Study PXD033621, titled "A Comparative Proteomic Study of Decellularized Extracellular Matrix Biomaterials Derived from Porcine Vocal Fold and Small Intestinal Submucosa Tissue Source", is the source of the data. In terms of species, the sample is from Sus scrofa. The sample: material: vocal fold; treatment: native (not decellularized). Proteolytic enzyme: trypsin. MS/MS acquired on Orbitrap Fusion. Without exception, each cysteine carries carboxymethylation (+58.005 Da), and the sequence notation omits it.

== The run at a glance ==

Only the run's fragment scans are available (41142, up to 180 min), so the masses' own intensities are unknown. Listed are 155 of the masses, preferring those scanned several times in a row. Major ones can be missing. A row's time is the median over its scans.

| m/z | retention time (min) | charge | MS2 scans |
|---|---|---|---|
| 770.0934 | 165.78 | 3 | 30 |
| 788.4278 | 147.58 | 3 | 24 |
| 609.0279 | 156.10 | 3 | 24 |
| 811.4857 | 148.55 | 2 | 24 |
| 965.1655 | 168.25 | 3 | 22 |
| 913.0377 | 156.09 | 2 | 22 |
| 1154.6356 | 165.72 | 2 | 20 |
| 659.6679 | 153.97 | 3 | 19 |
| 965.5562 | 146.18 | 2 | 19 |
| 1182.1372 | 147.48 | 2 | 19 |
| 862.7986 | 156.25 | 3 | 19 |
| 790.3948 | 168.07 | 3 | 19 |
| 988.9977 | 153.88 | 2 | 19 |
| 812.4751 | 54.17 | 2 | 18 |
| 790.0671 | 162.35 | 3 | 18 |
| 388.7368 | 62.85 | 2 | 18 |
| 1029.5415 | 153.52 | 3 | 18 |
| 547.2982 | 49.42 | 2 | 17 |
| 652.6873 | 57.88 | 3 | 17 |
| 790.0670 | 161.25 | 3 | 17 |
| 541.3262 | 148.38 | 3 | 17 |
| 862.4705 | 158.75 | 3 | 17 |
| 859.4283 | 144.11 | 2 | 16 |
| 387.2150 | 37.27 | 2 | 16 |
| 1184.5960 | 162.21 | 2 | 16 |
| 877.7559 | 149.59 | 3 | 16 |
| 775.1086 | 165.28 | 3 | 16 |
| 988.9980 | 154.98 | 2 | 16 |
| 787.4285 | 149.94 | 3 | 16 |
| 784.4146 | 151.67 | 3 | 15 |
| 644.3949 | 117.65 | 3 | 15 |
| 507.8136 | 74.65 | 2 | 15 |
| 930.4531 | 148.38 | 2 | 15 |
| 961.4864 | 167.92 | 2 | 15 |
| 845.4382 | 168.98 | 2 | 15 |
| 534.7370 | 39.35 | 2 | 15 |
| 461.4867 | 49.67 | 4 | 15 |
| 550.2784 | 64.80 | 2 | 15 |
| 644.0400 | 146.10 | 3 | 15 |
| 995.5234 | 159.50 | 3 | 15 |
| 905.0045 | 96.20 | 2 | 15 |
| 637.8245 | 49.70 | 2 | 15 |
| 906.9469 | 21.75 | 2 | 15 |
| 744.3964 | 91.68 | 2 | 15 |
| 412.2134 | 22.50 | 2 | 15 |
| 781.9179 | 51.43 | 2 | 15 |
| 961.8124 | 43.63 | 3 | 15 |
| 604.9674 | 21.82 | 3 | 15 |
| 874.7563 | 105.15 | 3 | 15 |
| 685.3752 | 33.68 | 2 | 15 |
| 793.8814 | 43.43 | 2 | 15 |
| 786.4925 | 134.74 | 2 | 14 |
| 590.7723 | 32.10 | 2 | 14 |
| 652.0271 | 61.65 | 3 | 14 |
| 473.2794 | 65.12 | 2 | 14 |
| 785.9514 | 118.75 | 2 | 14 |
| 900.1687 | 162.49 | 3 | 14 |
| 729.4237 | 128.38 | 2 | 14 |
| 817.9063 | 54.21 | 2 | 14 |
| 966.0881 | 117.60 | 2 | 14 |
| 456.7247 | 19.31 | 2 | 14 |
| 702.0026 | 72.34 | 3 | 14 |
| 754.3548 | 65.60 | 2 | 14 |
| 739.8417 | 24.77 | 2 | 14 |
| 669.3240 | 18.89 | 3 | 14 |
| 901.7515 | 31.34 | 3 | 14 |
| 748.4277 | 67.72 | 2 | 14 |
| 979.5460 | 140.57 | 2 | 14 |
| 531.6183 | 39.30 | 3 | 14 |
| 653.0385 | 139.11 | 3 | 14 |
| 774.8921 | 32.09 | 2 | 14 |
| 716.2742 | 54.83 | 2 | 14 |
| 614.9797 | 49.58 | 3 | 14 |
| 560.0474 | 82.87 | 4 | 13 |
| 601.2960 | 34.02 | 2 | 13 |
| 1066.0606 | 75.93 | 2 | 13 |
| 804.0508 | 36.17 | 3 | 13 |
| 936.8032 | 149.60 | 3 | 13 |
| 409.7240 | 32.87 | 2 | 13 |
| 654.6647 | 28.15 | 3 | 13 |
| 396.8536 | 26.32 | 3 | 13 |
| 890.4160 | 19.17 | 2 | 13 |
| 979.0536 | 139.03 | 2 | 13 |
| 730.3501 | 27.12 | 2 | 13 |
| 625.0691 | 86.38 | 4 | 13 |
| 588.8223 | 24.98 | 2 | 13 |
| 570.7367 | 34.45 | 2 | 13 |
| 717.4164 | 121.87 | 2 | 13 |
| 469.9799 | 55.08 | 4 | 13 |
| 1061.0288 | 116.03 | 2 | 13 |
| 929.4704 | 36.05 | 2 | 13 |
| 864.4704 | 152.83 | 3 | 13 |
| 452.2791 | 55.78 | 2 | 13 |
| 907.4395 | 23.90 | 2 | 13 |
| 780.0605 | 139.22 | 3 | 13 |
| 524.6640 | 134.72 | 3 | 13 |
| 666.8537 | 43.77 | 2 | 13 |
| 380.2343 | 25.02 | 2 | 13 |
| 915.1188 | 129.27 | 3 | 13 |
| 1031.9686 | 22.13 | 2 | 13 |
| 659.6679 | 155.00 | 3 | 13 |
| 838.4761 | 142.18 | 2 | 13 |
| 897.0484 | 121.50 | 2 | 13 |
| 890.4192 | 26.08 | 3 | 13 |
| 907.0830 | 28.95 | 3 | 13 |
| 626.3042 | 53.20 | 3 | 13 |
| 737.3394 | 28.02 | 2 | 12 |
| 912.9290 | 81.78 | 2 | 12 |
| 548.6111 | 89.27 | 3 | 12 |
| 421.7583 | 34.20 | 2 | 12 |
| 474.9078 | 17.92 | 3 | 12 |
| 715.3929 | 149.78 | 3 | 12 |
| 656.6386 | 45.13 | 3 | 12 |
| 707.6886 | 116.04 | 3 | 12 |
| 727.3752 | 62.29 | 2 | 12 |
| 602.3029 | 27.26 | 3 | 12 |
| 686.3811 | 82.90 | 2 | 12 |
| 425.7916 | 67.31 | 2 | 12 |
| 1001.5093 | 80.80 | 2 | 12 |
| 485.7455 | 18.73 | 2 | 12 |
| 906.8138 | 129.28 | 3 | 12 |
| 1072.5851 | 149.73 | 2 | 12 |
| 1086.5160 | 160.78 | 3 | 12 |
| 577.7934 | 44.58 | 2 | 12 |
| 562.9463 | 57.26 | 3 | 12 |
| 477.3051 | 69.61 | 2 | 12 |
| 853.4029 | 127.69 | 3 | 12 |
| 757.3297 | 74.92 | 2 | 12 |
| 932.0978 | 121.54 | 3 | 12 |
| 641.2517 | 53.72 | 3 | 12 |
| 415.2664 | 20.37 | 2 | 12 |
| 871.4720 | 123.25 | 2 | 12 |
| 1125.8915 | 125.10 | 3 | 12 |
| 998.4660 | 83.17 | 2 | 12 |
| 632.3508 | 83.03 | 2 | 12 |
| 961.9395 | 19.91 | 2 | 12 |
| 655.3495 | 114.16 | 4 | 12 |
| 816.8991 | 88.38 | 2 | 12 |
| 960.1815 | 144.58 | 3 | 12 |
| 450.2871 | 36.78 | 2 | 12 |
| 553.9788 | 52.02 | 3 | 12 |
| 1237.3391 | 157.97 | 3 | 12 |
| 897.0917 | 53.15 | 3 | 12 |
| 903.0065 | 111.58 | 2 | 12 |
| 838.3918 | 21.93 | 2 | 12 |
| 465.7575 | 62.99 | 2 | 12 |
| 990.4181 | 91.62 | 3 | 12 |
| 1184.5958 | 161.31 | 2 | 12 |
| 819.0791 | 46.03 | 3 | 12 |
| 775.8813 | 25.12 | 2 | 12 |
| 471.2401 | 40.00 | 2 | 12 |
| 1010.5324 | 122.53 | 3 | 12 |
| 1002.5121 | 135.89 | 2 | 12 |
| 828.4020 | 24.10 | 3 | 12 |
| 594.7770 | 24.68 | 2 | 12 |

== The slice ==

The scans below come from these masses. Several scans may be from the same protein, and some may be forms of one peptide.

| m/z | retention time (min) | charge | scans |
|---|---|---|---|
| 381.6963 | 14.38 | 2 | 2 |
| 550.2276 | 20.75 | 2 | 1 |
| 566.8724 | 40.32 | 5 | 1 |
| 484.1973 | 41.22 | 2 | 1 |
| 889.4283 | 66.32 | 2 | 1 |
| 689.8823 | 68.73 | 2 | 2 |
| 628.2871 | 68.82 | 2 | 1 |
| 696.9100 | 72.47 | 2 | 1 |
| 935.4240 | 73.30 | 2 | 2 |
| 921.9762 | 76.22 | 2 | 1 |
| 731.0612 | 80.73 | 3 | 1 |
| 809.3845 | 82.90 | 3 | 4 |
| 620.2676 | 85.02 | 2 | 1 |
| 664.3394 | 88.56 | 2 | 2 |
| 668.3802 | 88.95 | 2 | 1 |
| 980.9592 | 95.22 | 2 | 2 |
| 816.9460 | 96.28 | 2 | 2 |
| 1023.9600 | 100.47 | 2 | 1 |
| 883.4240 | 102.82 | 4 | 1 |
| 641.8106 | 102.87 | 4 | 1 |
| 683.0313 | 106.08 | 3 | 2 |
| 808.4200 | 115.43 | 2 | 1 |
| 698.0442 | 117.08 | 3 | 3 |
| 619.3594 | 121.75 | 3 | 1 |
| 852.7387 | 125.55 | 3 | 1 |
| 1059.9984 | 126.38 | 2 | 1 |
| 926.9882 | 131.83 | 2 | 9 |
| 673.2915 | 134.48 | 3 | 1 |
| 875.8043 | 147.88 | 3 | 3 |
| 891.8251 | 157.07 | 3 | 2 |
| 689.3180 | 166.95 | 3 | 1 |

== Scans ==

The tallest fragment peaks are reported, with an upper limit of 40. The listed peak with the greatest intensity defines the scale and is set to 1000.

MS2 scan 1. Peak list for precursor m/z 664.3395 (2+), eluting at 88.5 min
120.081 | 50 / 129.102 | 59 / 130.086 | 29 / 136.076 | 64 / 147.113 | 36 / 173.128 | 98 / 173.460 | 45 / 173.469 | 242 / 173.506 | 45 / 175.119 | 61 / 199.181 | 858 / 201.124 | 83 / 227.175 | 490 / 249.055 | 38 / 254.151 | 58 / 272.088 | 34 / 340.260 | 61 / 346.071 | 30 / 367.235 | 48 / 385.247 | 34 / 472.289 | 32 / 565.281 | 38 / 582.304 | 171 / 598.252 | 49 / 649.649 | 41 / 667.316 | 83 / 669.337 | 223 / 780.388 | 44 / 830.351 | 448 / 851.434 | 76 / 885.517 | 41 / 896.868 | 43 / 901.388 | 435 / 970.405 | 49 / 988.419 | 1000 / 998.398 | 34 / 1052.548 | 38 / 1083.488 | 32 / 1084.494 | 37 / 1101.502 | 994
Peptide: LILSACSPYFR
Assignment confidence: almost certain
Alternative assignments: nothing close
Ion assignments: 120.081 = imm F; 136.076 = imm Y; 173.128 = internal LS-CO; 175.119 = y1; 199.181 = a2; 201.124 = internal LS; 227.175 = b2; 249.055 = internal CS; 340.260 = b3; 385.247 = internal ILSA; 565.281 = y4-NH3; 582.304 = y4; 669.337 = y5; 830.351 = y6; 901.388 = y7; 970.405 = y8-H2O; 988.419 = y8; 1083.488 = y9-H2O; 1084.494 = y9-H2O iso1; 1101.502 = y9

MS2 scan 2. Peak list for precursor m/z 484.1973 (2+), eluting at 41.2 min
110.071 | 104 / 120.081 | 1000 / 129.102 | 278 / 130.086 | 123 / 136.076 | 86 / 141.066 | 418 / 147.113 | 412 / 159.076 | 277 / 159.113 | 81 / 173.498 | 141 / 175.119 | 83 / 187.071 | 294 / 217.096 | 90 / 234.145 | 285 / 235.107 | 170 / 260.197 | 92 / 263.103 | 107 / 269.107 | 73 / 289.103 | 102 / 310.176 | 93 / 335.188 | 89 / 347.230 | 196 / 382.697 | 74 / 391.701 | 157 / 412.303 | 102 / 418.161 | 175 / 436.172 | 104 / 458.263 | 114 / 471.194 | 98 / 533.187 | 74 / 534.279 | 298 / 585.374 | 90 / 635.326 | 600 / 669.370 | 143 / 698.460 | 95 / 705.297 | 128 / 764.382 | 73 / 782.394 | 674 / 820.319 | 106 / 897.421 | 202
Peptide: FDAYCYK
Assignment confidence: almost certain
Alternative assignments: nothing close
Ion assignments: 120.081 = imm F; 129.102 = y1-H2O; 130.086 = y1-NH3; 136.076 = imm Y; 147.113 = y1; 235.107 = a2; 263.103 = b2; 310.176 = y2; 471.194 = y3; 705.297 = y5; 820.319 = y6

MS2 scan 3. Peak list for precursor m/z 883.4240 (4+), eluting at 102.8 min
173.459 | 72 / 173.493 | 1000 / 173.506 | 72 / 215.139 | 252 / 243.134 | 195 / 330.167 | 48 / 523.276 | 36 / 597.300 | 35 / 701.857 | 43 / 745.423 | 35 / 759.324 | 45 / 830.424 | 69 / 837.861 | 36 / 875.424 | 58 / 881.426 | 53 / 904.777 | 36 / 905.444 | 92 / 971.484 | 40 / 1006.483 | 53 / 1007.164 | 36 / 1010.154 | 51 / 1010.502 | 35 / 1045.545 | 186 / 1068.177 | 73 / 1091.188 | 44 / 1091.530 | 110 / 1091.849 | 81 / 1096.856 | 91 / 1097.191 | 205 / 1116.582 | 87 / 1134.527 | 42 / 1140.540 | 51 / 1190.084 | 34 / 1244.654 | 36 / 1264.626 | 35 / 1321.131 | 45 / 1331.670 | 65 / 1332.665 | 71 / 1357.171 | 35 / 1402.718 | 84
Peptide: IESSSDSLAN(deam)GHTLDLNCLVASQAPHTITWYK
Assignment confidence: more likely than not
Alternative assignments: IESSSDSLANGHTLDLN(deam)CLVASQAPHTITWYK - less likely
The site of the modification is ambiguous.
Ion assignments, assuming the first: 215.139 = a2; 243.134 = b2; 330.167 = b3; 523.276 = y8 2+; 597.300 = y4; 701.857 = y12 2+; 904.777 = y24 3+; 971.484 = y26 3+; 1045.545 = y8; 1096.856 = y30 3+; 1097.191 = y30 3+ iso1; 1116.582 = y9; 1244.654 = y10; 1321.131 = y23 2+; 1331.670 = y11; 1332.665 = y11 iso1; 1402.718 = y12

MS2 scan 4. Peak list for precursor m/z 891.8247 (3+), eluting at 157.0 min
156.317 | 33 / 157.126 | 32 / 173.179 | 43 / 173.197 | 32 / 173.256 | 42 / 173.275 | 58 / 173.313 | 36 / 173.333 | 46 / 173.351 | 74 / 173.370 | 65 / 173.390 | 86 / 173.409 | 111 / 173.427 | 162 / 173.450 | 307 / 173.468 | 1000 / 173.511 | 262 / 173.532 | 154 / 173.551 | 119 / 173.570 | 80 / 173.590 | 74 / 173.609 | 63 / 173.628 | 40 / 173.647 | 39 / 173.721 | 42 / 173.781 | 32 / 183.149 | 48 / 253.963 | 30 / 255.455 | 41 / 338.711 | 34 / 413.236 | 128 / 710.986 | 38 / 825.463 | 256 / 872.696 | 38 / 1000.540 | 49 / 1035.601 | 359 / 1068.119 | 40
Peptide: GPDSAPFLLGLLTNELPLPGPASAVAR
Assignment confidence: about even
Alternative assignments: nothing close
Ion assignments: 413.236 = y9 2+; 825.463 = y9; 1035.601 = y11

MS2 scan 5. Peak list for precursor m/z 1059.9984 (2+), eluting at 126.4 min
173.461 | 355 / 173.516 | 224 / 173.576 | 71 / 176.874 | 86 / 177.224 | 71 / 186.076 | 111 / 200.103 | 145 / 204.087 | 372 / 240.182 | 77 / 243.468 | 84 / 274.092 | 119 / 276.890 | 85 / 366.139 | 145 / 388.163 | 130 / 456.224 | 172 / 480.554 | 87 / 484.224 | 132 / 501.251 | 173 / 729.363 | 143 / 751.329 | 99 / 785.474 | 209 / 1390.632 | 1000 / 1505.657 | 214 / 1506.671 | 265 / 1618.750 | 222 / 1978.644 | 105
Peptide: GMAQILDPCWCPTELVVK
Assignment confidence: highly likely
Alternative assignments: nothing close
Ion assignments: 200.103 = internal AQ; 388.163 = b4; 484.224 = b5-NH3; 501.251 = b5; 729.363 = b7; 785.474 = y7; 1390.632 = y11; 1505.657 = y12; 1506.671 = y12 iso1; 1618.750 = y13

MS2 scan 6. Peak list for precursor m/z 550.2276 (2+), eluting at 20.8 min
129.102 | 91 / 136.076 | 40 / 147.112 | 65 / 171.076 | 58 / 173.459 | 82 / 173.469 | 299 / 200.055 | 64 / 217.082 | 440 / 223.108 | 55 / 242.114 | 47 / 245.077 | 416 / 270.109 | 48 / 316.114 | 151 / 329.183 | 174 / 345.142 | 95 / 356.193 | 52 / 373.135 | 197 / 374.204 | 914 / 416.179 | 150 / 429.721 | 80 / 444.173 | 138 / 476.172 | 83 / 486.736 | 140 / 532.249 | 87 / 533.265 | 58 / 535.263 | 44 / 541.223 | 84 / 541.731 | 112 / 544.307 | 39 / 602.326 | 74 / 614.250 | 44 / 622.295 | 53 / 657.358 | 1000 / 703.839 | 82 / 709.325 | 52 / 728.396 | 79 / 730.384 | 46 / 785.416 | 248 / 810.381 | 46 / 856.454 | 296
Peptide: QCTSSSWSR
Assignment confidence: highly likely
Alternative assignments: nothing close
Ion assignments: 535.263 = y4; 541.223 = precursor-H2O 2+; 622.295 = y5; 709.325 = y6; 810.381 = y7

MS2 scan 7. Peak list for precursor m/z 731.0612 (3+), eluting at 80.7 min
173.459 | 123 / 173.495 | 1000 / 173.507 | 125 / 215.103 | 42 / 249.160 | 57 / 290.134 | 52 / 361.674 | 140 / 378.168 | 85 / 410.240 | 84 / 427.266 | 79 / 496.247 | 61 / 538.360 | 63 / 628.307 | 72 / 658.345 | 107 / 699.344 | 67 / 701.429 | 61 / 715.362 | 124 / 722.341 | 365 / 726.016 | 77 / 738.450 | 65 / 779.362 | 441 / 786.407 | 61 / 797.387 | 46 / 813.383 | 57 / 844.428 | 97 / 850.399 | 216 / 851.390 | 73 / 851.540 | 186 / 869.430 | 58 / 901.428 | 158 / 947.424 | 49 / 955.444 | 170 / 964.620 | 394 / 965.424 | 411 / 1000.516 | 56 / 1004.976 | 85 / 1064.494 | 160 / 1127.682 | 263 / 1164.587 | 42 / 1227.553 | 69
Peptide: KIGQPTLLLYVDAGPETM(ox)TK
Assignment confidence: almost certain
Alternative assignments: nothing close
Ion assignments: 215.103 = internal VD; 361.674 = y6 2+; 378.168 = y3-NH3; 410.240 = b4-NH3; 427.266 = b4; 496.247 = y4; 538.360 = internal PTLLL; 658.345 = y6-CH4SO; 701.429 = internal PTLLLY; 715.362 = y7-CH4SO; 722.341 = y6; 738.450 = b7; 779.362 = y7; 850.399 = y8; 851.540 = b8; 901.428 = y9-CH4SO; 947.424 = y9-H2O; 964.620 = b9; 965.424 = y9; 1064.494 = y10; 1127.682 = b10; 1227.553 = y11

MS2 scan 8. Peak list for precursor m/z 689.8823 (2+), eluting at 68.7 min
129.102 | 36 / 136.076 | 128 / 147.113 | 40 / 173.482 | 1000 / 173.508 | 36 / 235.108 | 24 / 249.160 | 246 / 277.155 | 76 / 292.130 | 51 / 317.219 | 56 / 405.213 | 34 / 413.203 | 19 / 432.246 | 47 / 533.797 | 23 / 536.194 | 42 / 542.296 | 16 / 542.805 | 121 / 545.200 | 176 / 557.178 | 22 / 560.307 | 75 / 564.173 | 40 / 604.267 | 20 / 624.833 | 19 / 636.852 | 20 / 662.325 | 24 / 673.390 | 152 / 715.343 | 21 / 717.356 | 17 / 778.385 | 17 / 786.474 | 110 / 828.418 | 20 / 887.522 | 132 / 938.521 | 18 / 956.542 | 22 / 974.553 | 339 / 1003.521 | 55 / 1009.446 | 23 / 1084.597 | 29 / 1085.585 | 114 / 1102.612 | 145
Peptide: LYQSTLLQDGLK
Assignment confidence: almost certain
Alternative assignments: nothing close
Ion assignments: 129.102 = y1-H2O; 136.076 = imm Y; 147.113 = y1; 249.160 = a2; 277.155 = b2; 292.130 = internal YQ; 317.219 = y3; 405.213 = b3; 432.246 = y4; 542.296 = y5-H2O; 542.805 = y10-H2O 2+; 560.307 = y5; 624.833 = y11-NH3 2+; 673.390 = y6; 786.474 = y7; 887.522 = y8; 956.542 = y9-H2O; 974.553 = y9; 1084.597 = y10-H2O; 1085.585 = y10-NH3; 1102.612 = y10

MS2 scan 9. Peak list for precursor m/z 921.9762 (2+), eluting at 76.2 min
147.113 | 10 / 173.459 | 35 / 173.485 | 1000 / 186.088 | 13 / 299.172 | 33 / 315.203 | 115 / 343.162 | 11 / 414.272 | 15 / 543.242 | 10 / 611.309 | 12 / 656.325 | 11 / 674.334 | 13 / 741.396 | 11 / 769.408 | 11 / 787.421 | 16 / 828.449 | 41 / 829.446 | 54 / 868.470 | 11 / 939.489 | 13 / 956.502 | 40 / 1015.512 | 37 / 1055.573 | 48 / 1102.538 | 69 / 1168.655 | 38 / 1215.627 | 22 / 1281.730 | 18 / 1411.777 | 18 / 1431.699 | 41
Peptide: ANLISEISGEPSQGAEIK
Assignment confidence: highly likely
Alternative assignments: nothing close
Ion assignments: 147.113 = y1; 186.088 = b2; 299.172 = b3; 611.309 = b6-NH3; 828.449 = b8; 829.446 = y8; 1015.512 = y10; 1102.538 = y11; 1215.627 = y12; 1431.699 = y14

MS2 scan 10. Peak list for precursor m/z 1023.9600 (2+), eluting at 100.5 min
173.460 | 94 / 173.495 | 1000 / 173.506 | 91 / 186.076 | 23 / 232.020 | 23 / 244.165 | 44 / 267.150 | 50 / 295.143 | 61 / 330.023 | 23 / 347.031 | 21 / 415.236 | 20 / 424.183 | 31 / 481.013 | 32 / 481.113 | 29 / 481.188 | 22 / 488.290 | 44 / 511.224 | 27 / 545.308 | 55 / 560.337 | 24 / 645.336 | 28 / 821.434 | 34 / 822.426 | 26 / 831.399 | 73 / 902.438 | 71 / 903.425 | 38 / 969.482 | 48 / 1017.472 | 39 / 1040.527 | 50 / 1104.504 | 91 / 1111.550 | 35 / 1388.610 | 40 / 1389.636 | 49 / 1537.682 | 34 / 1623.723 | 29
Peptide: unassigned

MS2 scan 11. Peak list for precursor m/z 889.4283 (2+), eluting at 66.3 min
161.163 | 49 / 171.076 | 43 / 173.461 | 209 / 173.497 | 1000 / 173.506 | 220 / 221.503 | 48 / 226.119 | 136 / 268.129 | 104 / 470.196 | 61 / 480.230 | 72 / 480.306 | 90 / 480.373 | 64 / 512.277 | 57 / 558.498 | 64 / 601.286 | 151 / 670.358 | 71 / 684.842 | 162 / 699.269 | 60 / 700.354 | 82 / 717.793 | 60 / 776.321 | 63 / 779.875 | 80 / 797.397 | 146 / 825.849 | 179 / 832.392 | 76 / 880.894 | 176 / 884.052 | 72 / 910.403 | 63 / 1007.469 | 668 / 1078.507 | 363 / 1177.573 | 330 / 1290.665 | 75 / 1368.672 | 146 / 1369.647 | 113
Peptide: EVSDGIVAPGYDDEALK
Assignment confidence: highly likely
Alternative assignments: nothing close
Ion assignments: 226.119 = internal APG; 470.196 = b5-H2O; 601.286 = b6; 700.354 = b7; 1007.469 = y9; 1078.507 = y10; 1177.573 = y11; 1290.665 = y12

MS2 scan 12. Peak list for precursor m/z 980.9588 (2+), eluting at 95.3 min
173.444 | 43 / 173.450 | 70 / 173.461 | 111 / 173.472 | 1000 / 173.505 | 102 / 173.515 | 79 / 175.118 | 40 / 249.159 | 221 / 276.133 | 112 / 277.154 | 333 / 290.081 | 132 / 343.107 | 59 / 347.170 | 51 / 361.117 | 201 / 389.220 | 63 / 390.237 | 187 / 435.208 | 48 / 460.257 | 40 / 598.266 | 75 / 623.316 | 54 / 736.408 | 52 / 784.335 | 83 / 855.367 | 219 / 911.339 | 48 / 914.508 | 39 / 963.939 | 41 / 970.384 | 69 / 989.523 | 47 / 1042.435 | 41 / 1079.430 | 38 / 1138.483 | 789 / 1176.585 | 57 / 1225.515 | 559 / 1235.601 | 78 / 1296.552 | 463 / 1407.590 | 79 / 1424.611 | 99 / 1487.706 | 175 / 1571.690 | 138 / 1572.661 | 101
Peptide: LYIFQASPADAGEYVCR
Assignment confidence: almost certain
Alternative assignments: nothing close
Ion assignments: 175.118 = y1; 249.159 = a2; 276.133 = internal FQ; 277.154 = b2; 347.170 = internal FQA; 389.220 = internal IFQ; 390.237 = b3; 435.208 = y3; 460.257 = internal IFQA; 598.266 = y4; 736.408 = b6; 784.335 = y6; 855.367 = y7; 970.384 = y8; 1138.483 = y10; 1225.515 = y11; 1296.552 = y12; 1407.590 = y13-NH3; 1424.611 = y13; 1571.690 = y14

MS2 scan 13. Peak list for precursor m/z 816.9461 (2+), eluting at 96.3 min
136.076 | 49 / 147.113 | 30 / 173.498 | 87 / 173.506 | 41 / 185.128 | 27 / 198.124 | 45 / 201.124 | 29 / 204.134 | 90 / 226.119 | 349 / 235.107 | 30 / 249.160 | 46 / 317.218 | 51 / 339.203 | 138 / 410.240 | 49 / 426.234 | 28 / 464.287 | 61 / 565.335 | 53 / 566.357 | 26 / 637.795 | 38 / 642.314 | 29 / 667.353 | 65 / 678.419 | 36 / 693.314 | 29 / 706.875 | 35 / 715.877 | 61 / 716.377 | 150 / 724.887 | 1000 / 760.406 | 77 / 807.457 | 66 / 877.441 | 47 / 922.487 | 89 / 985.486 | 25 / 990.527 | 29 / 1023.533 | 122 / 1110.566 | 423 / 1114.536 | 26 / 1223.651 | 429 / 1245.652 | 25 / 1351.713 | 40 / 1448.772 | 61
Peptide: IAPQLSTDELTFLGK
Assignment confidence: almost certain
Alternative assignments: nothing close
Ion assignments: 147.113 = y1; 185.128 = b2; 198.124 = internal PQ-CO; 201.124 = internal LS; 204.134 = y2; 226.119 = internal PQ; 317.218 = y3; 339.203 = internal PQL; 410.240 = b4; 426.234 = internal PQLS; 464.287 = y4; 565.335 = y5; 667.353 = y12-H2O 2+; 678.419 = y6; 715.877 = y13-H2O 2+; 716.377 = y13-NH3 2+; 724.887 = y13 2+; 760.406 = y14 2+; 807.457 = y7; 922.487 = y8; 1023.533 = y9; 1110.566 = y10; 1223.651 = y11; 1351.713 = y12; 1448.772 = y13

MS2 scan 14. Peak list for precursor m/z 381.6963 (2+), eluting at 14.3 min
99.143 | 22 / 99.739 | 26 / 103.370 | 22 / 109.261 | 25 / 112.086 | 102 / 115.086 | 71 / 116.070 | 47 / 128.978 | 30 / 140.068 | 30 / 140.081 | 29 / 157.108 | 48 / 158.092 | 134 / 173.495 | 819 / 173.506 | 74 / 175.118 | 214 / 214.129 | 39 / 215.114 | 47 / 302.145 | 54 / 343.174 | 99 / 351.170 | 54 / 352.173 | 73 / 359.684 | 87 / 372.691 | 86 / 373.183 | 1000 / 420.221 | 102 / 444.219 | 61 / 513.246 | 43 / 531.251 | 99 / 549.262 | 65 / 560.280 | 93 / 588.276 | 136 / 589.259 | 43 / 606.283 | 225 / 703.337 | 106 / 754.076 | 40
Peptide: RGETSGR
Assignment confidence: almost certain
Alternative assignments: nothing close
Ion assignments: 112.086 = imm R-NH3; 157.108 = y1-H2O; 158.092 = y1-NH3; 175.118 = y1; 214.129 = b2; 215.114 = y2-NH3; 302.145 = y3-NH3; 343.174 = b3; 372.691 = precursor-H2O 2+; 373.183 = precursor-NH3 2+; 420.221 = y4; 444.219 = b4; 513.246 = b5-H2O; 531.251 = b5; 549.262 = y5; 560.280 = a6; 588.276 = b6; 589.259 = y6-NH3; 606.283 = y6

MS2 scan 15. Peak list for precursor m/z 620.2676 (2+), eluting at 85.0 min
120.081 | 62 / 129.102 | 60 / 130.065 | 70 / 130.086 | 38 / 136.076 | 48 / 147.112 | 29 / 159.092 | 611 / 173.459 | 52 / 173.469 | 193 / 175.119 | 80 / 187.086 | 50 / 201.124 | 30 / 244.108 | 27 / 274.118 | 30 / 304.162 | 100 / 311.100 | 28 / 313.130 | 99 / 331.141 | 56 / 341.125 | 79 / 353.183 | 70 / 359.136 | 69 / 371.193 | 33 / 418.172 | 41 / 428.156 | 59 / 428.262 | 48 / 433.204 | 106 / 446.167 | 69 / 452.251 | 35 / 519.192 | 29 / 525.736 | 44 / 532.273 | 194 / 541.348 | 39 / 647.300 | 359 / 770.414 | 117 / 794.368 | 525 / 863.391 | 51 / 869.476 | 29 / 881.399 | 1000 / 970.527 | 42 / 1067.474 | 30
Peptide: N(deam)GWSFDVEER
Assignment confidence: almost certain
Alternative assignments: nothing close
Ion assignments: 120.081 = imm F; 159.092 = imm W; 175.119 = y1; 244.108 = internal GW; 274.118 = internal WS; 304.162 = y2; 331.141 = a3; 341.125 = b3-H2O; 359.136 = b3; 418.172 = a4; 428.156 = b4-H2O; 433.204 = y3; 446.167 = b4; 525.736 = y8-NH3 2+; 532.273 = y4; 647.300 = y5; 794.368 = y6; 863.391 = y7-H2O; 881.399 = y7; 1067.474 = y8

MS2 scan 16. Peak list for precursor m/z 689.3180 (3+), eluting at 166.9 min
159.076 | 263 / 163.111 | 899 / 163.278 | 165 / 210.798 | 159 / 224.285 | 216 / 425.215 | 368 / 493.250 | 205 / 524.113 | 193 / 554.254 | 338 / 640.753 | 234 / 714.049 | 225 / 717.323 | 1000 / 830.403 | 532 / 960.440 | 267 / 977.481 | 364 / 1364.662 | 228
Peptide: DADPETFLAEFLYEYSR
Assignment confidence: highly likely
Alternative assignments: nothing close
Ion assignments: 159.076 = a2; 425.215 = y3; 554.254 = y4; 717.323 = y5; 830.403 = y6; 960.440 = b9; 977.481 = y7

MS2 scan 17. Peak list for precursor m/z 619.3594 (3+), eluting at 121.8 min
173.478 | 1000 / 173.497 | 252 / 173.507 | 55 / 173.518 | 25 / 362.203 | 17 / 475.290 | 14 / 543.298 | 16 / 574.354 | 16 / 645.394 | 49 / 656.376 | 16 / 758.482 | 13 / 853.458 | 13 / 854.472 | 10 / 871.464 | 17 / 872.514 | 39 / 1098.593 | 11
Peptide: FGPQILQSINIAVLSQK
Assignment confidence: highly likely
Alternative assignments: nothing close
Ion assignments: 362.203 = y3; 475.290 = y4; 543.298 = b5; 574.354 = y5; 645.394 = y6; 656.376 = b6; 758.482 = y7; 853.458 = b8-H2O; 871.464 = b8; 872.514 = y8; 1098.593 = b10

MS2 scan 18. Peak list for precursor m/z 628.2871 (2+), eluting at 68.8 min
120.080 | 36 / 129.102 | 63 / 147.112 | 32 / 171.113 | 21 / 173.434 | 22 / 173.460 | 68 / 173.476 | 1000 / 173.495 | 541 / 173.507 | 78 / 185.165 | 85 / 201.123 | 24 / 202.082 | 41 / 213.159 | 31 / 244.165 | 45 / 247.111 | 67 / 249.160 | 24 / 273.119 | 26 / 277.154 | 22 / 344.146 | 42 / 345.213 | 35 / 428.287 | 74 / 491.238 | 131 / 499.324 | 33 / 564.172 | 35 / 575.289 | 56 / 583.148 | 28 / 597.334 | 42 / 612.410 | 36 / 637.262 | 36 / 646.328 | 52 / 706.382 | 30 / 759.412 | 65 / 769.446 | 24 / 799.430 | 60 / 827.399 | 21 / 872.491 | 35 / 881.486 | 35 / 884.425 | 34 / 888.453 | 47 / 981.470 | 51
Peptide: CLPGFYGDPTK
Assignment confidence: highly likely
Alternative assignments: nothing close
Ion assignments: 120.080 = imm F; 129.102 = y1-H2O; 147.112 = y1; 247.111 = a2; 345.213 = y3; 491.238 = y9 2+; 827.399 = y7; 884.425 = y8; 981.470 = y9

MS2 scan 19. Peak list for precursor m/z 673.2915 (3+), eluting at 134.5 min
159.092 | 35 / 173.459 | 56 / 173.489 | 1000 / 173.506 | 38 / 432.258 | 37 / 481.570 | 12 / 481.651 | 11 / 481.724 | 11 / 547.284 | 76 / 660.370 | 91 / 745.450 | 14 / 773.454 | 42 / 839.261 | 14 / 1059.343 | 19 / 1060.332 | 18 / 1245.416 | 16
Peptide: N(deam)GFDQCDYGWLLDASVR
Assignment confidence: more likely than not
Alternative assignments: nothing close
Ion assignments: 159.092 = imm W; 432.258 = y4; 547.284 = y5; 660.370 = y6; 773.454 = y7; 839.261 = b7; 1059.343 = b9; 1245.416 = b10

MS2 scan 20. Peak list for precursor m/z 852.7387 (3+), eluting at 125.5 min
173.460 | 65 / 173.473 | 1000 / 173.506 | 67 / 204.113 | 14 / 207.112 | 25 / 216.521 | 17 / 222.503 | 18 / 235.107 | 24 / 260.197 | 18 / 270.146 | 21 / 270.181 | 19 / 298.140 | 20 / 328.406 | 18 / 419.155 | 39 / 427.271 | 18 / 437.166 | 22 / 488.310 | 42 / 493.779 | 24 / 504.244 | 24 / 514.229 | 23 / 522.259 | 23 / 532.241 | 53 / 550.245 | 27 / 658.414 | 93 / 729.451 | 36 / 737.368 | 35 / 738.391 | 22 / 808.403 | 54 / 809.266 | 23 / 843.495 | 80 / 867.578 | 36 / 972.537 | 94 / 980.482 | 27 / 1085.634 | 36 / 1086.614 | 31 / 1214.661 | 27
Peptide: SFDSIISSNCTEELENAGIEVLK
Assignment confidence: almost certain
Alternative assignments: nothing close
Ion assignments: 207.112 = a2; 235.107 = b2; 260.197 = y2; 419.155 = b4-H2O; 437.166 = b4; 488.310 = y4; 522.259 = a5; 532.241 = b5-H2O; 550.245 = b5; 658.414 = y6; 729.451 = y7; 843.495 = y8; 972.537 = y9; 1085.634 = y10; 1214.661 = y11

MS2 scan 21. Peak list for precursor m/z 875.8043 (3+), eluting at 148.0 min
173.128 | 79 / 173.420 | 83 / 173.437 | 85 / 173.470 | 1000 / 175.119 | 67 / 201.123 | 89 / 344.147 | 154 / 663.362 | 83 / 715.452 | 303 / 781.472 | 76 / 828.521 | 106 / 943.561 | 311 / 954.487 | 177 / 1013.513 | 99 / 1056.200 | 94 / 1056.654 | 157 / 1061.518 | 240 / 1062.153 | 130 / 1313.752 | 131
Peptide: TVASPDVTLEEAVEQIDIGGVTLLR
Assignment confidence: highly likely
Alternative assignments: nothing close
Ion assignments: 173.128 = a2; 175.119 = y1; 201.123 = b2; 715.452 = y7; 828.521 = y8; 943.561 = y9; 1013.513 = b10; 1056.654 = y10; 1313.752 = y12

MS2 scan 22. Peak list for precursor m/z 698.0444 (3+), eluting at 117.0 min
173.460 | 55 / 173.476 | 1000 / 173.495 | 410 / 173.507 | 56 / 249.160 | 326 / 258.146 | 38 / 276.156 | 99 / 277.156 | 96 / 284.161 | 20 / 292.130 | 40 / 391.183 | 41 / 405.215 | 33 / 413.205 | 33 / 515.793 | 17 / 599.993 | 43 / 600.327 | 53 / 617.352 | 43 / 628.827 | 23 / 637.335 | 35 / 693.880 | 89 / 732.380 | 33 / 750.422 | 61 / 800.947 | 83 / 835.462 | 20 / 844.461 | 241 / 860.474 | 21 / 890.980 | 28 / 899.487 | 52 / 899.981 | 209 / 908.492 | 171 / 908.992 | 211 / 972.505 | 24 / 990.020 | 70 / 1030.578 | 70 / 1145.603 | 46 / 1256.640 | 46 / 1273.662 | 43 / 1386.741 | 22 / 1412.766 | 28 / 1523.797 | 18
Against scan 8, the neutral mass is about 713.36 Da heavier. Shared peaks include scan 8's b2 and b3. Moved by the same mass: that scan's y1 to 860.474 (y7 here), y3 to 1030.578 (y9 here), y4 to 1145.603 (y10 here), y5 to 1273.662 (y11 here), y6 to 1386.741 (y12 here).
Peptide: LYQSTLLQDGLKDLLDEK
Assignment confidence: almost certain
Alternative assignments: nothing close
Ion assignments: 249.160 = a2; 258.146 = y2-H2O; 276.156 = y2; 277.156 = b2; 292.130 = internal YQ; 391.183 = y3; 405.215 = b3; 515.793 = y9 2+; 600.327 = y5-NH3; 617.352 = y5; 628.827 = y11-NH3 2+; 637.335 = y11 2+; 693.880 = y12 2+; 732.380 = y6; 750.422 = y13 2+; 800.947 = y14 2+; 835.462 = y15-H2O 2+; 844.461 = y15 2+; 860.474 = y7; 899.487 = y16-H2O 2+; 899.981 = b16-H2O 2+; 908.492 = y16 2+; 908.992 = b16 2+; 990.020 = y17 2+; 1030.578 = y9; 1145.603 = y10; 1256.640 = y11-NH3; 1273.662 = y11; 1386.741 = y12

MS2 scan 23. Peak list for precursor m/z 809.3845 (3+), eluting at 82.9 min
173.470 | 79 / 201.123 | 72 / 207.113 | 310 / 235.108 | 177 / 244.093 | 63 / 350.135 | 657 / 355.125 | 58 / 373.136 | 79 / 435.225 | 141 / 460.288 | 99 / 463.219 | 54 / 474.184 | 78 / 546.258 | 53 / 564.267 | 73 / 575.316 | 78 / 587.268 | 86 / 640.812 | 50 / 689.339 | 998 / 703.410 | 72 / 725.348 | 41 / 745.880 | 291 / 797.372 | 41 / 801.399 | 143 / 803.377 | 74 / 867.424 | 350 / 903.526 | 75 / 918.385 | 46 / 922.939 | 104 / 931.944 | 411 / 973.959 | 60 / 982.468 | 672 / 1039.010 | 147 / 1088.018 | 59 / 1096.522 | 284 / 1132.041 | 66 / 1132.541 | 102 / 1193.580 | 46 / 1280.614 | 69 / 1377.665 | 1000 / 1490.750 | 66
Peptide: YADLTEDQLPSCESLKDTIAR
Assignment confidence: almost certain
Alternative assignments: nothing close
Ion assignments: 201.123 = internal SL; 207.113 = a2; 235.108 = b2; 244.093 = internal DQ; 350.135 = b3; 355.125 = internal EDQ-H2O; 373.136 = internal EDQ; 435.225 = a4; 460.288 = y4; 463.219 = b4; 474.184 = internal TEDQ; 546.258 = b5-H2O; 564.267 = b5; 575.316 = y5; 640.812 = y11 2+; 689.339 = y12 2+; 703.410 = y6; 745.880 = y13 2+; 801.399 = y14-NH3 2+; 803.377 = precursor-H2O 3+; 867.424 = y15 2+; 903.526 = y8; 918.385 = b8-H2O; 922.939 = y16-H2O 2+; 931.944 = y16 2+; 973.959 = y17-NH3 2+; 982.468 = y17 2+; 1039.010 = y18 2+; 1088.018 = y19-NH3 2+; 1096.522 = y19 2+; 1132.041 = y20 2+; 1132.541 = y20 2+ iso1; 1193.580 = y10; 1280.614 = y11; 1377.665 = y12; 1490.750 = y13

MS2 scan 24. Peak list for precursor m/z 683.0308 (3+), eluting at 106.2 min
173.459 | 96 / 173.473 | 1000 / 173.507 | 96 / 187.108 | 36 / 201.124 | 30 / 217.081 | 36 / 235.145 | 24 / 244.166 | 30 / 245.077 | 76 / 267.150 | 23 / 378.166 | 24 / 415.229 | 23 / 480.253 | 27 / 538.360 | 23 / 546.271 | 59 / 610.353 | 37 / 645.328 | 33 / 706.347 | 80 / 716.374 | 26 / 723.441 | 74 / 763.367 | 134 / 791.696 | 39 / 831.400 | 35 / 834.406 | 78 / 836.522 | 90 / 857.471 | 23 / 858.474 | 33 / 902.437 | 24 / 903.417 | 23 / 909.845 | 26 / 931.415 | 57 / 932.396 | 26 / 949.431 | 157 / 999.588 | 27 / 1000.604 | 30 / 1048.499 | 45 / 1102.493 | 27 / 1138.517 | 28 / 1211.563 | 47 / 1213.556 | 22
Peptide: IGQPTLLLYVDAGPETMTK
Assignment confidence: almost certain
Alternative assignments: nothing close
Ion assignments: 378.166 = internal YVD; 480.253 = y4; 538.360 = internal PTLLL; 610.353 = b6; 706.347 = y6; 723.441 = b7; 763.367 = y7; 834.406 = y8; 836.522 = b8; 931.415 = y9-H2O; 932.396 = y9-NH3; 949.431 = y9; 999.588 = b9; 1048.499 = y10; 1211.563 = y11

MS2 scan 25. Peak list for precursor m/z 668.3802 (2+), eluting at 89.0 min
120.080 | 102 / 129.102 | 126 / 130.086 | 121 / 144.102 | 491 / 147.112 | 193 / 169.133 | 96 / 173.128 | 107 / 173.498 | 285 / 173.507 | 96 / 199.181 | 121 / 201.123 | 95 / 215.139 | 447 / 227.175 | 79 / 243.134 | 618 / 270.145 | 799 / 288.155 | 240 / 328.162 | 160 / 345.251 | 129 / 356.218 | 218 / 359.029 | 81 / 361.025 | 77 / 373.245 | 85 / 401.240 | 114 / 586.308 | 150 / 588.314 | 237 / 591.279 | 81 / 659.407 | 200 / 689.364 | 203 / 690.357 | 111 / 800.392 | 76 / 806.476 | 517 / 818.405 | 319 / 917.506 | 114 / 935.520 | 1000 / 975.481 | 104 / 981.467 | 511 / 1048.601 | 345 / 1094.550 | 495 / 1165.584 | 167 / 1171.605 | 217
Peptide: SSLIEFTNVVVK
Assignment confidence: almost certain
Alternative assignments: nothing close
Ion assignments: 120.080 = imm F; 129.102 = y1-H2O; 130.086 = y1-NH3; 147.112 = y1; 270.145 = b3-H2O; 288.155 = b3; 345.251 = y3; 356.218 = internal LIE; 373.245 = a4; 401.240 = b4; 659.407 = y6; 806.476 = y7; 917.506 = y8-H2O; 935.520 = y8; 1048.601 = y9

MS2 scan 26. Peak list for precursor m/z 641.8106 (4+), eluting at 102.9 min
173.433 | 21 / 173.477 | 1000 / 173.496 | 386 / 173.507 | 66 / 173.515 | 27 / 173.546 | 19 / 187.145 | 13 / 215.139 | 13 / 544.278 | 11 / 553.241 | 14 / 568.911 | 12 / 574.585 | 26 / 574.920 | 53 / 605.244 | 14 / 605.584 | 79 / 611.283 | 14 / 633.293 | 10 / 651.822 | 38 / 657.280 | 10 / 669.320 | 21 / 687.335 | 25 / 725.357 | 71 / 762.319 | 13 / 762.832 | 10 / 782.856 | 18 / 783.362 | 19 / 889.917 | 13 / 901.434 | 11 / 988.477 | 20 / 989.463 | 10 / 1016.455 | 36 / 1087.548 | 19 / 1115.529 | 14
Peptide: KVN(deam)AEGSVDDVFSQVCTHLDTLK
Assignment confidence: more likely than not
Alternative assignments: nothing close
Ion assignments: 544.278 = y9 2+; 651.822 = y11 2+; 669.320 = b7-H2O; 687.335 = b7; 725.357 = y12 2+; 889.917 = y15 2+; 901.434 = b9; 988.477 = y8; 1016.455 = b10; 1087.548 = y9; 1115.529 = b11

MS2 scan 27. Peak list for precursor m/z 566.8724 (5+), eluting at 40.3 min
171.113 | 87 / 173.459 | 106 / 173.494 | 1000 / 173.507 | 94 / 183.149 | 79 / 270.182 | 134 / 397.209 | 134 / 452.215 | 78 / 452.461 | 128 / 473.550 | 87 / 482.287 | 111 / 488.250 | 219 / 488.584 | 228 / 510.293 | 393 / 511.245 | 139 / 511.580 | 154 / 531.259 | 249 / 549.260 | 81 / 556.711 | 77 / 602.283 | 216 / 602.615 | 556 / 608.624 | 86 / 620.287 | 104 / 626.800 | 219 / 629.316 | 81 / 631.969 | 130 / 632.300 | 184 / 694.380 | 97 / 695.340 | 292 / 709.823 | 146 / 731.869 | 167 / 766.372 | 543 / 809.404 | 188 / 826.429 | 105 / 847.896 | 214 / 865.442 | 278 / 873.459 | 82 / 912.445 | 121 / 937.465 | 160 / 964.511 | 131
Peptide: LPAVEPSDQAQYLCHAHSSAGQHVAR
Assignment confidence: highly likely
Alternative assignments: nothing close
Ion assignments: 183.149 = a2; 397.209 = internal PAVE; 473.550 = y13 3+; 482.287 = y4; 510.293 = b5; 511.245 = y14 3+; 511.580 = y14 3+ iso1; 629.316 = y12 2+; 631.969 = y17 3+; 632.300 = y17 3+ iso1; 694.380 = b7; 709.823 = y13 2+; 766.372 = y14 2+; 809.404 = b8; 847.896 = y15 2+; 937.465 = b9

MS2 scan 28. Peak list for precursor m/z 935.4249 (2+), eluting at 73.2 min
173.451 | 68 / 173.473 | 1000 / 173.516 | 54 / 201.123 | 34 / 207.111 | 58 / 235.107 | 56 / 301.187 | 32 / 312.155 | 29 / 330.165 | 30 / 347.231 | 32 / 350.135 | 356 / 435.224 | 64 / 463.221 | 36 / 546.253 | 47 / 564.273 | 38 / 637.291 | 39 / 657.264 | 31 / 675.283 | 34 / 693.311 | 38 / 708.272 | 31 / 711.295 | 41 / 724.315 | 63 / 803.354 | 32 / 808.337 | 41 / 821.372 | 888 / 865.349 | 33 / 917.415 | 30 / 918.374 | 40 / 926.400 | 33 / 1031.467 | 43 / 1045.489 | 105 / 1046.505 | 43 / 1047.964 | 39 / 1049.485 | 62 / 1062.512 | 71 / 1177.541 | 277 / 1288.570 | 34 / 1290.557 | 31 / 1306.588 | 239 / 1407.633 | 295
Compared with scan 23, this peptide measures about 556.30 Da lighter. Recurring here: scan 23's b2, b3, b4 and b5. Moved by the same mass: that scan's y8 to 347.231 (y3 here), y10 to 637.291 (y5 here), y11 to 724.315 (y6 here), y12 to 821.372 (y7 here).
Peptide: YADLTEDQLPSCESLK
Assignment confidence: almost certain
Alternative assignments: nothing close
Ion assignments: 201.123 = internal SL; 207.111 = a2; 235.107 = b2; 312.155 = internal DLT-H2O; 330.165 = internal DLT; 347.231 = y3; 350.135 = b3; 435.224 = a4; 463.221 = b4; 546.253 = b5-H2O; 564.273 = b5; 637.291 = y5; 693.311 = b6; 724.315 = y6; 803.354 = y7-H2O; 808.337 = b7; 821.372 = y7; 917.415 = y8-NH3; 918.374 = b8-H2O; 1031.467 = b9-H2O; 1045.489 = y9-NH3; 1049.485 = b9; 1062.512 = y9; 1177.541 = y10; 1288.570 = y11-H2O; 1306.588 = y11; 1407.633 = y12

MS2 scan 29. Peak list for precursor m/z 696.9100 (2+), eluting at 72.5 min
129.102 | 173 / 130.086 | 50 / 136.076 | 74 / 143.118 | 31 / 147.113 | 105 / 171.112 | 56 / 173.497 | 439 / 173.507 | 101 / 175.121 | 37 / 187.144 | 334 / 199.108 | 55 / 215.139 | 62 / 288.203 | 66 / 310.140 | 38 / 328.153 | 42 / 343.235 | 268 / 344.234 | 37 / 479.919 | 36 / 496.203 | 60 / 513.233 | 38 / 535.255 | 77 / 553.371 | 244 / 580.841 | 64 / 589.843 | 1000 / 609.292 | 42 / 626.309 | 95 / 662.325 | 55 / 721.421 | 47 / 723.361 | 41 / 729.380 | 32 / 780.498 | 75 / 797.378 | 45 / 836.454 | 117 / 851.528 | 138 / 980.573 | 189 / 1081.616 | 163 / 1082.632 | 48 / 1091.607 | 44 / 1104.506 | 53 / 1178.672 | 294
Peptide: TIPTEANIPIPVK
Assignment confidence: almost certain
Alternative assignments: nothing close
Ion assignments: 129.102 = y1-H2O; 130.086 = y1-NH3; 147.113 = y1; 171.112 = internal PT-CO; 187.144 = a2; 199.108 = internal PT; 215.139 = b2; 310.140 = internal PTE-H2O; 328.153 = internal PTE; 343.235 = y3; 513.233 = internal PTEAN; 553.371 = y5; 580.841 = y11-H2O 2+; 589.843 = y11 2+; 626.309 = internal PTEANI; 780.498 = y7; 851.528 = y8; 980.573 = y9; 1081.616 = y10; 1178.672 = y11

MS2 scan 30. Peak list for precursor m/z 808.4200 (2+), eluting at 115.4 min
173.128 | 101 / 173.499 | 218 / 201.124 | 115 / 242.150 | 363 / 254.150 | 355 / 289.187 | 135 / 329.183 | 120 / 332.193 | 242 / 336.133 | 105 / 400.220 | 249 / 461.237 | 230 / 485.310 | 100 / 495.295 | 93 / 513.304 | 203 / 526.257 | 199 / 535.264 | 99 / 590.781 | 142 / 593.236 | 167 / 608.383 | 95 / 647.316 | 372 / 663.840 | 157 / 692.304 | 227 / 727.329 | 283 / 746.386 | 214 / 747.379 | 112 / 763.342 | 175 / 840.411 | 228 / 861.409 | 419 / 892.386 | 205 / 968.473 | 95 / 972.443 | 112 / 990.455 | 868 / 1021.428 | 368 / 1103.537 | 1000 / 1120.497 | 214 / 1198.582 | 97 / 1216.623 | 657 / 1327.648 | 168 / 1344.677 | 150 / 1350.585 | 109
Peptide: ASLQLLEDVWENAK
Assignment confidence: almost certain
Alternative assignments: nothing close
Ion assignments: 201.124 = y2-NH3; 242.150 = internal LQ; 254.150 = b3-H2O; 329.183 = internal SLQ; 332.193 = y3; 400.220 = b4; 461.237 = y4; 485.310 = a5; 495.295 = b5-H2O; 513.304 = b5; 608.383 = b6-H2O; 647.316 = y5; 663.840 = y11-H2O 2+; 746.386 = y6; 861.409 = y7; 972.443 = y8-H2O; 990.455 = y8; 1103.537 = y9; 1216.623 = y10; 1327.648 = y11-NH3; 1344.677 = y11

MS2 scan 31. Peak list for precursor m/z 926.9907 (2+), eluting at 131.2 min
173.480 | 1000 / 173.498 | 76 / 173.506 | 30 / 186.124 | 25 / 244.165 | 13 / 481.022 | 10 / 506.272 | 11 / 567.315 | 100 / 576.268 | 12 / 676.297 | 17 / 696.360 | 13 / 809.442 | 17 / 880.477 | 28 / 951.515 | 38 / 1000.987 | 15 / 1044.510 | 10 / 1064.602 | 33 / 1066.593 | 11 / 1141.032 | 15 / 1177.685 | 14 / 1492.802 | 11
Peptide: NVFDEAILAALEPPEPK
Assignment confidence: almost certain
Alternative assignments: nothing close
Ion assignments: 186.124 = a2; 244.165 = y2; 567.315 = y5; 676.297 = b6; 696.360 = y6; 809.442 = y7; 880.477 = y8; 951.515 = y9; 1064.602 = y10; 1177.685 = y11; 1492.802 = y14

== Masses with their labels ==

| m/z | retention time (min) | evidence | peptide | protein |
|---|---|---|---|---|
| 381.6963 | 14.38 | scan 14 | RGETSGR | AK1 |
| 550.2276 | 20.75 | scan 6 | QCTSSSWSR | Basement membrane-specific heparan sulfate proteoglycan core protein (A0A481BCW8) |
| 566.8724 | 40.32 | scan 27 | LPAVEPSDQAQYLCHAHSSAGQHVAR | Basement membrane-specific heparan sulfate proteoglycan core protein (A0A481BCW8) |
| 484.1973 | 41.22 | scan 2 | FDAYCYK | VCAN |
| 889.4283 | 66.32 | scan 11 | EVSDGIVAPGYDDEALK | ATIC |
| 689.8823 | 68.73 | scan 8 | LYQSTLLQDGLK | KLHL41 |
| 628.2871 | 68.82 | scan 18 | CLPGFYGDPTK | Laminin subunit alpha-2 (A0A8D1AS40) |
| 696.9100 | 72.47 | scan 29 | TIPTEANIPIPVK | Peptidyl-glycine alpha-amidating monooxygenase (A0A8D0WNX0) |
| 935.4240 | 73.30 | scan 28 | YADLTEDQLPSCESLK | PGAM1 |
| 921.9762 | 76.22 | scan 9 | ANLISEISGEPSQGAEIK | VCAN |
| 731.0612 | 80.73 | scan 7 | KIGQPTLLLYVDAGPETM(ox)TK | AK1 |
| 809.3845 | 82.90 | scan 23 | YADLTEDQLPSCESLKDTIAR | PGAM1 |
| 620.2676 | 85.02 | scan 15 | N(deam)GWSFDVEER | NADH dehydrogenase [ubiquinone] iron-sulfur protein 4, mitochondrial (G8IFA6) |
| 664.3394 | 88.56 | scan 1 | LILSACSPYFR | KLHL41 |
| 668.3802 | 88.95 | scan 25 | SSLIEFTNVVVK | Afamin (A0A8D1VCX2) |
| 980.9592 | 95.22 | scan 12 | LYIFQASPADAGEYVCR | Basement membrane-specific heparan sulfate proteoglycan core protein (A0A481BCW8) |
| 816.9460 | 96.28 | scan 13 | IAPQLSTDELTFLGK | Afamin (A0A8D1VCX2) |
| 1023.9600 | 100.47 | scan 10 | unknown | - |
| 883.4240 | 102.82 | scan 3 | IESSSDSLAN(deam)GHTLDLNCLVASQAPHTITWYK (uncertain) | Basement membrane-specific heparan sulfate proteoglycan core protein (A0A481BCW8), if the peptide is right |
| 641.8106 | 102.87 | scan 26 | KVN(deam)AEGSVDDVFSQVCTHLDTLK (uncertain) | AK1, if the peptide is right |
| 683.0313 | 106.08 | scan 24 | IGQPTLLLYVDAGPETMTK | AK1 |
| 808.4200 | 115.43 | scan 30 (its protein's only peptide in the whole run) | ASLQLLEDVWENAK | ART3 (rests on one peptide) |
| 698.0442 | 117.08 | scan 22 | LYQSTLLQDGLKDLLDEK | KLHL41 |
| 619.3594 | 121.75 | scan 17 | FGPQILQSINIAVLSQK | Afamin (A0A8D1VCX2) |
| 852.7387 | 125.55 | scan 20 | SFDSIISSNCTEELENAGIEVLK | GSR |
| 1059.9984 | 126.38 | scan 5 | GMAQILDPCWCPTELVVK | DHDH |
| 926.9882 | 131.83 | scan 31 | NVFDEAILAALEPPEPK | CDC42 |
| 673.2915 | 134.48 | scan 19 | N(deam)GFDQCDYGWLLDASVR (uncertain) | VCAN, if the peptide is right |
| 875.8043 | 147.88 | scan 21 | TVASPDVTLEEAVEQIDIGGVTLLR | ATIC |
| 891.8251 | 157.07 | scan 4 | GPDSAPFLLGLLTNELPLPGPASAVAR (uncertain) | Iron-sulfur cluster assembly factor IBA57, mitochondrial (A0A8D0PF45), if the peptide is right |
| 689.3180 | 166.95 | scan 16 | DADPETFLAEFLYEYSR | Afamin (A0A8D1VCX2) |

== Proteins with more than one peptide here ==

- Scans 1, 8 and 22: 3 peptides of BBSome complex member BBS5 (KLHL41, A0A8D0JKT1). These scans cover residues 355-372 and 391-401 of its 948 residues.
- Scans 2 and 9: 2 peptides of Versican core protein (VCAN, F1REZ2). These scans cover residues 416-422 and 1969-1986 of its 3456 residues. Scan 19 may belong here too.
- Scans 6, 12 and 27: 3 peptides of Basement membrane-specific heparan sulfate proteoglycan core protein (A0A481BCW8). These scans cover residues 935-943, 1924-1949 and 2310-2326 of its 4403 residues. Scan 3 may belong here too.
- Scans 7, 14 and 24: 3 peptides of Adenylate kinase isoenzyme 1 (AK1, P00571). These scans cover residues 108-127 and 132-138 of its 194 residues. Scan 26 may belong here too.
- Scans 11 and 21: 2 peptides of Bifunctional purine biosynthesis protein ATIC (ATIC, A0A4X1UQT7). These scans cover residues 109-133 and 336-352 of its 592 residues.
- Scans 13, 16, 17 and 25: 4 peptides of Afamin (A0A8D1VCX2). These scans cover residues 230-246, 344-360, 438-452 and 568-579 of its 616 residues.
- Scans 23 and 28: 2 peptides of Phosphoglycerate mutase (PGAM1, A0A8D0Z3F2). These scans cover residues 142-162 of its 262 residues.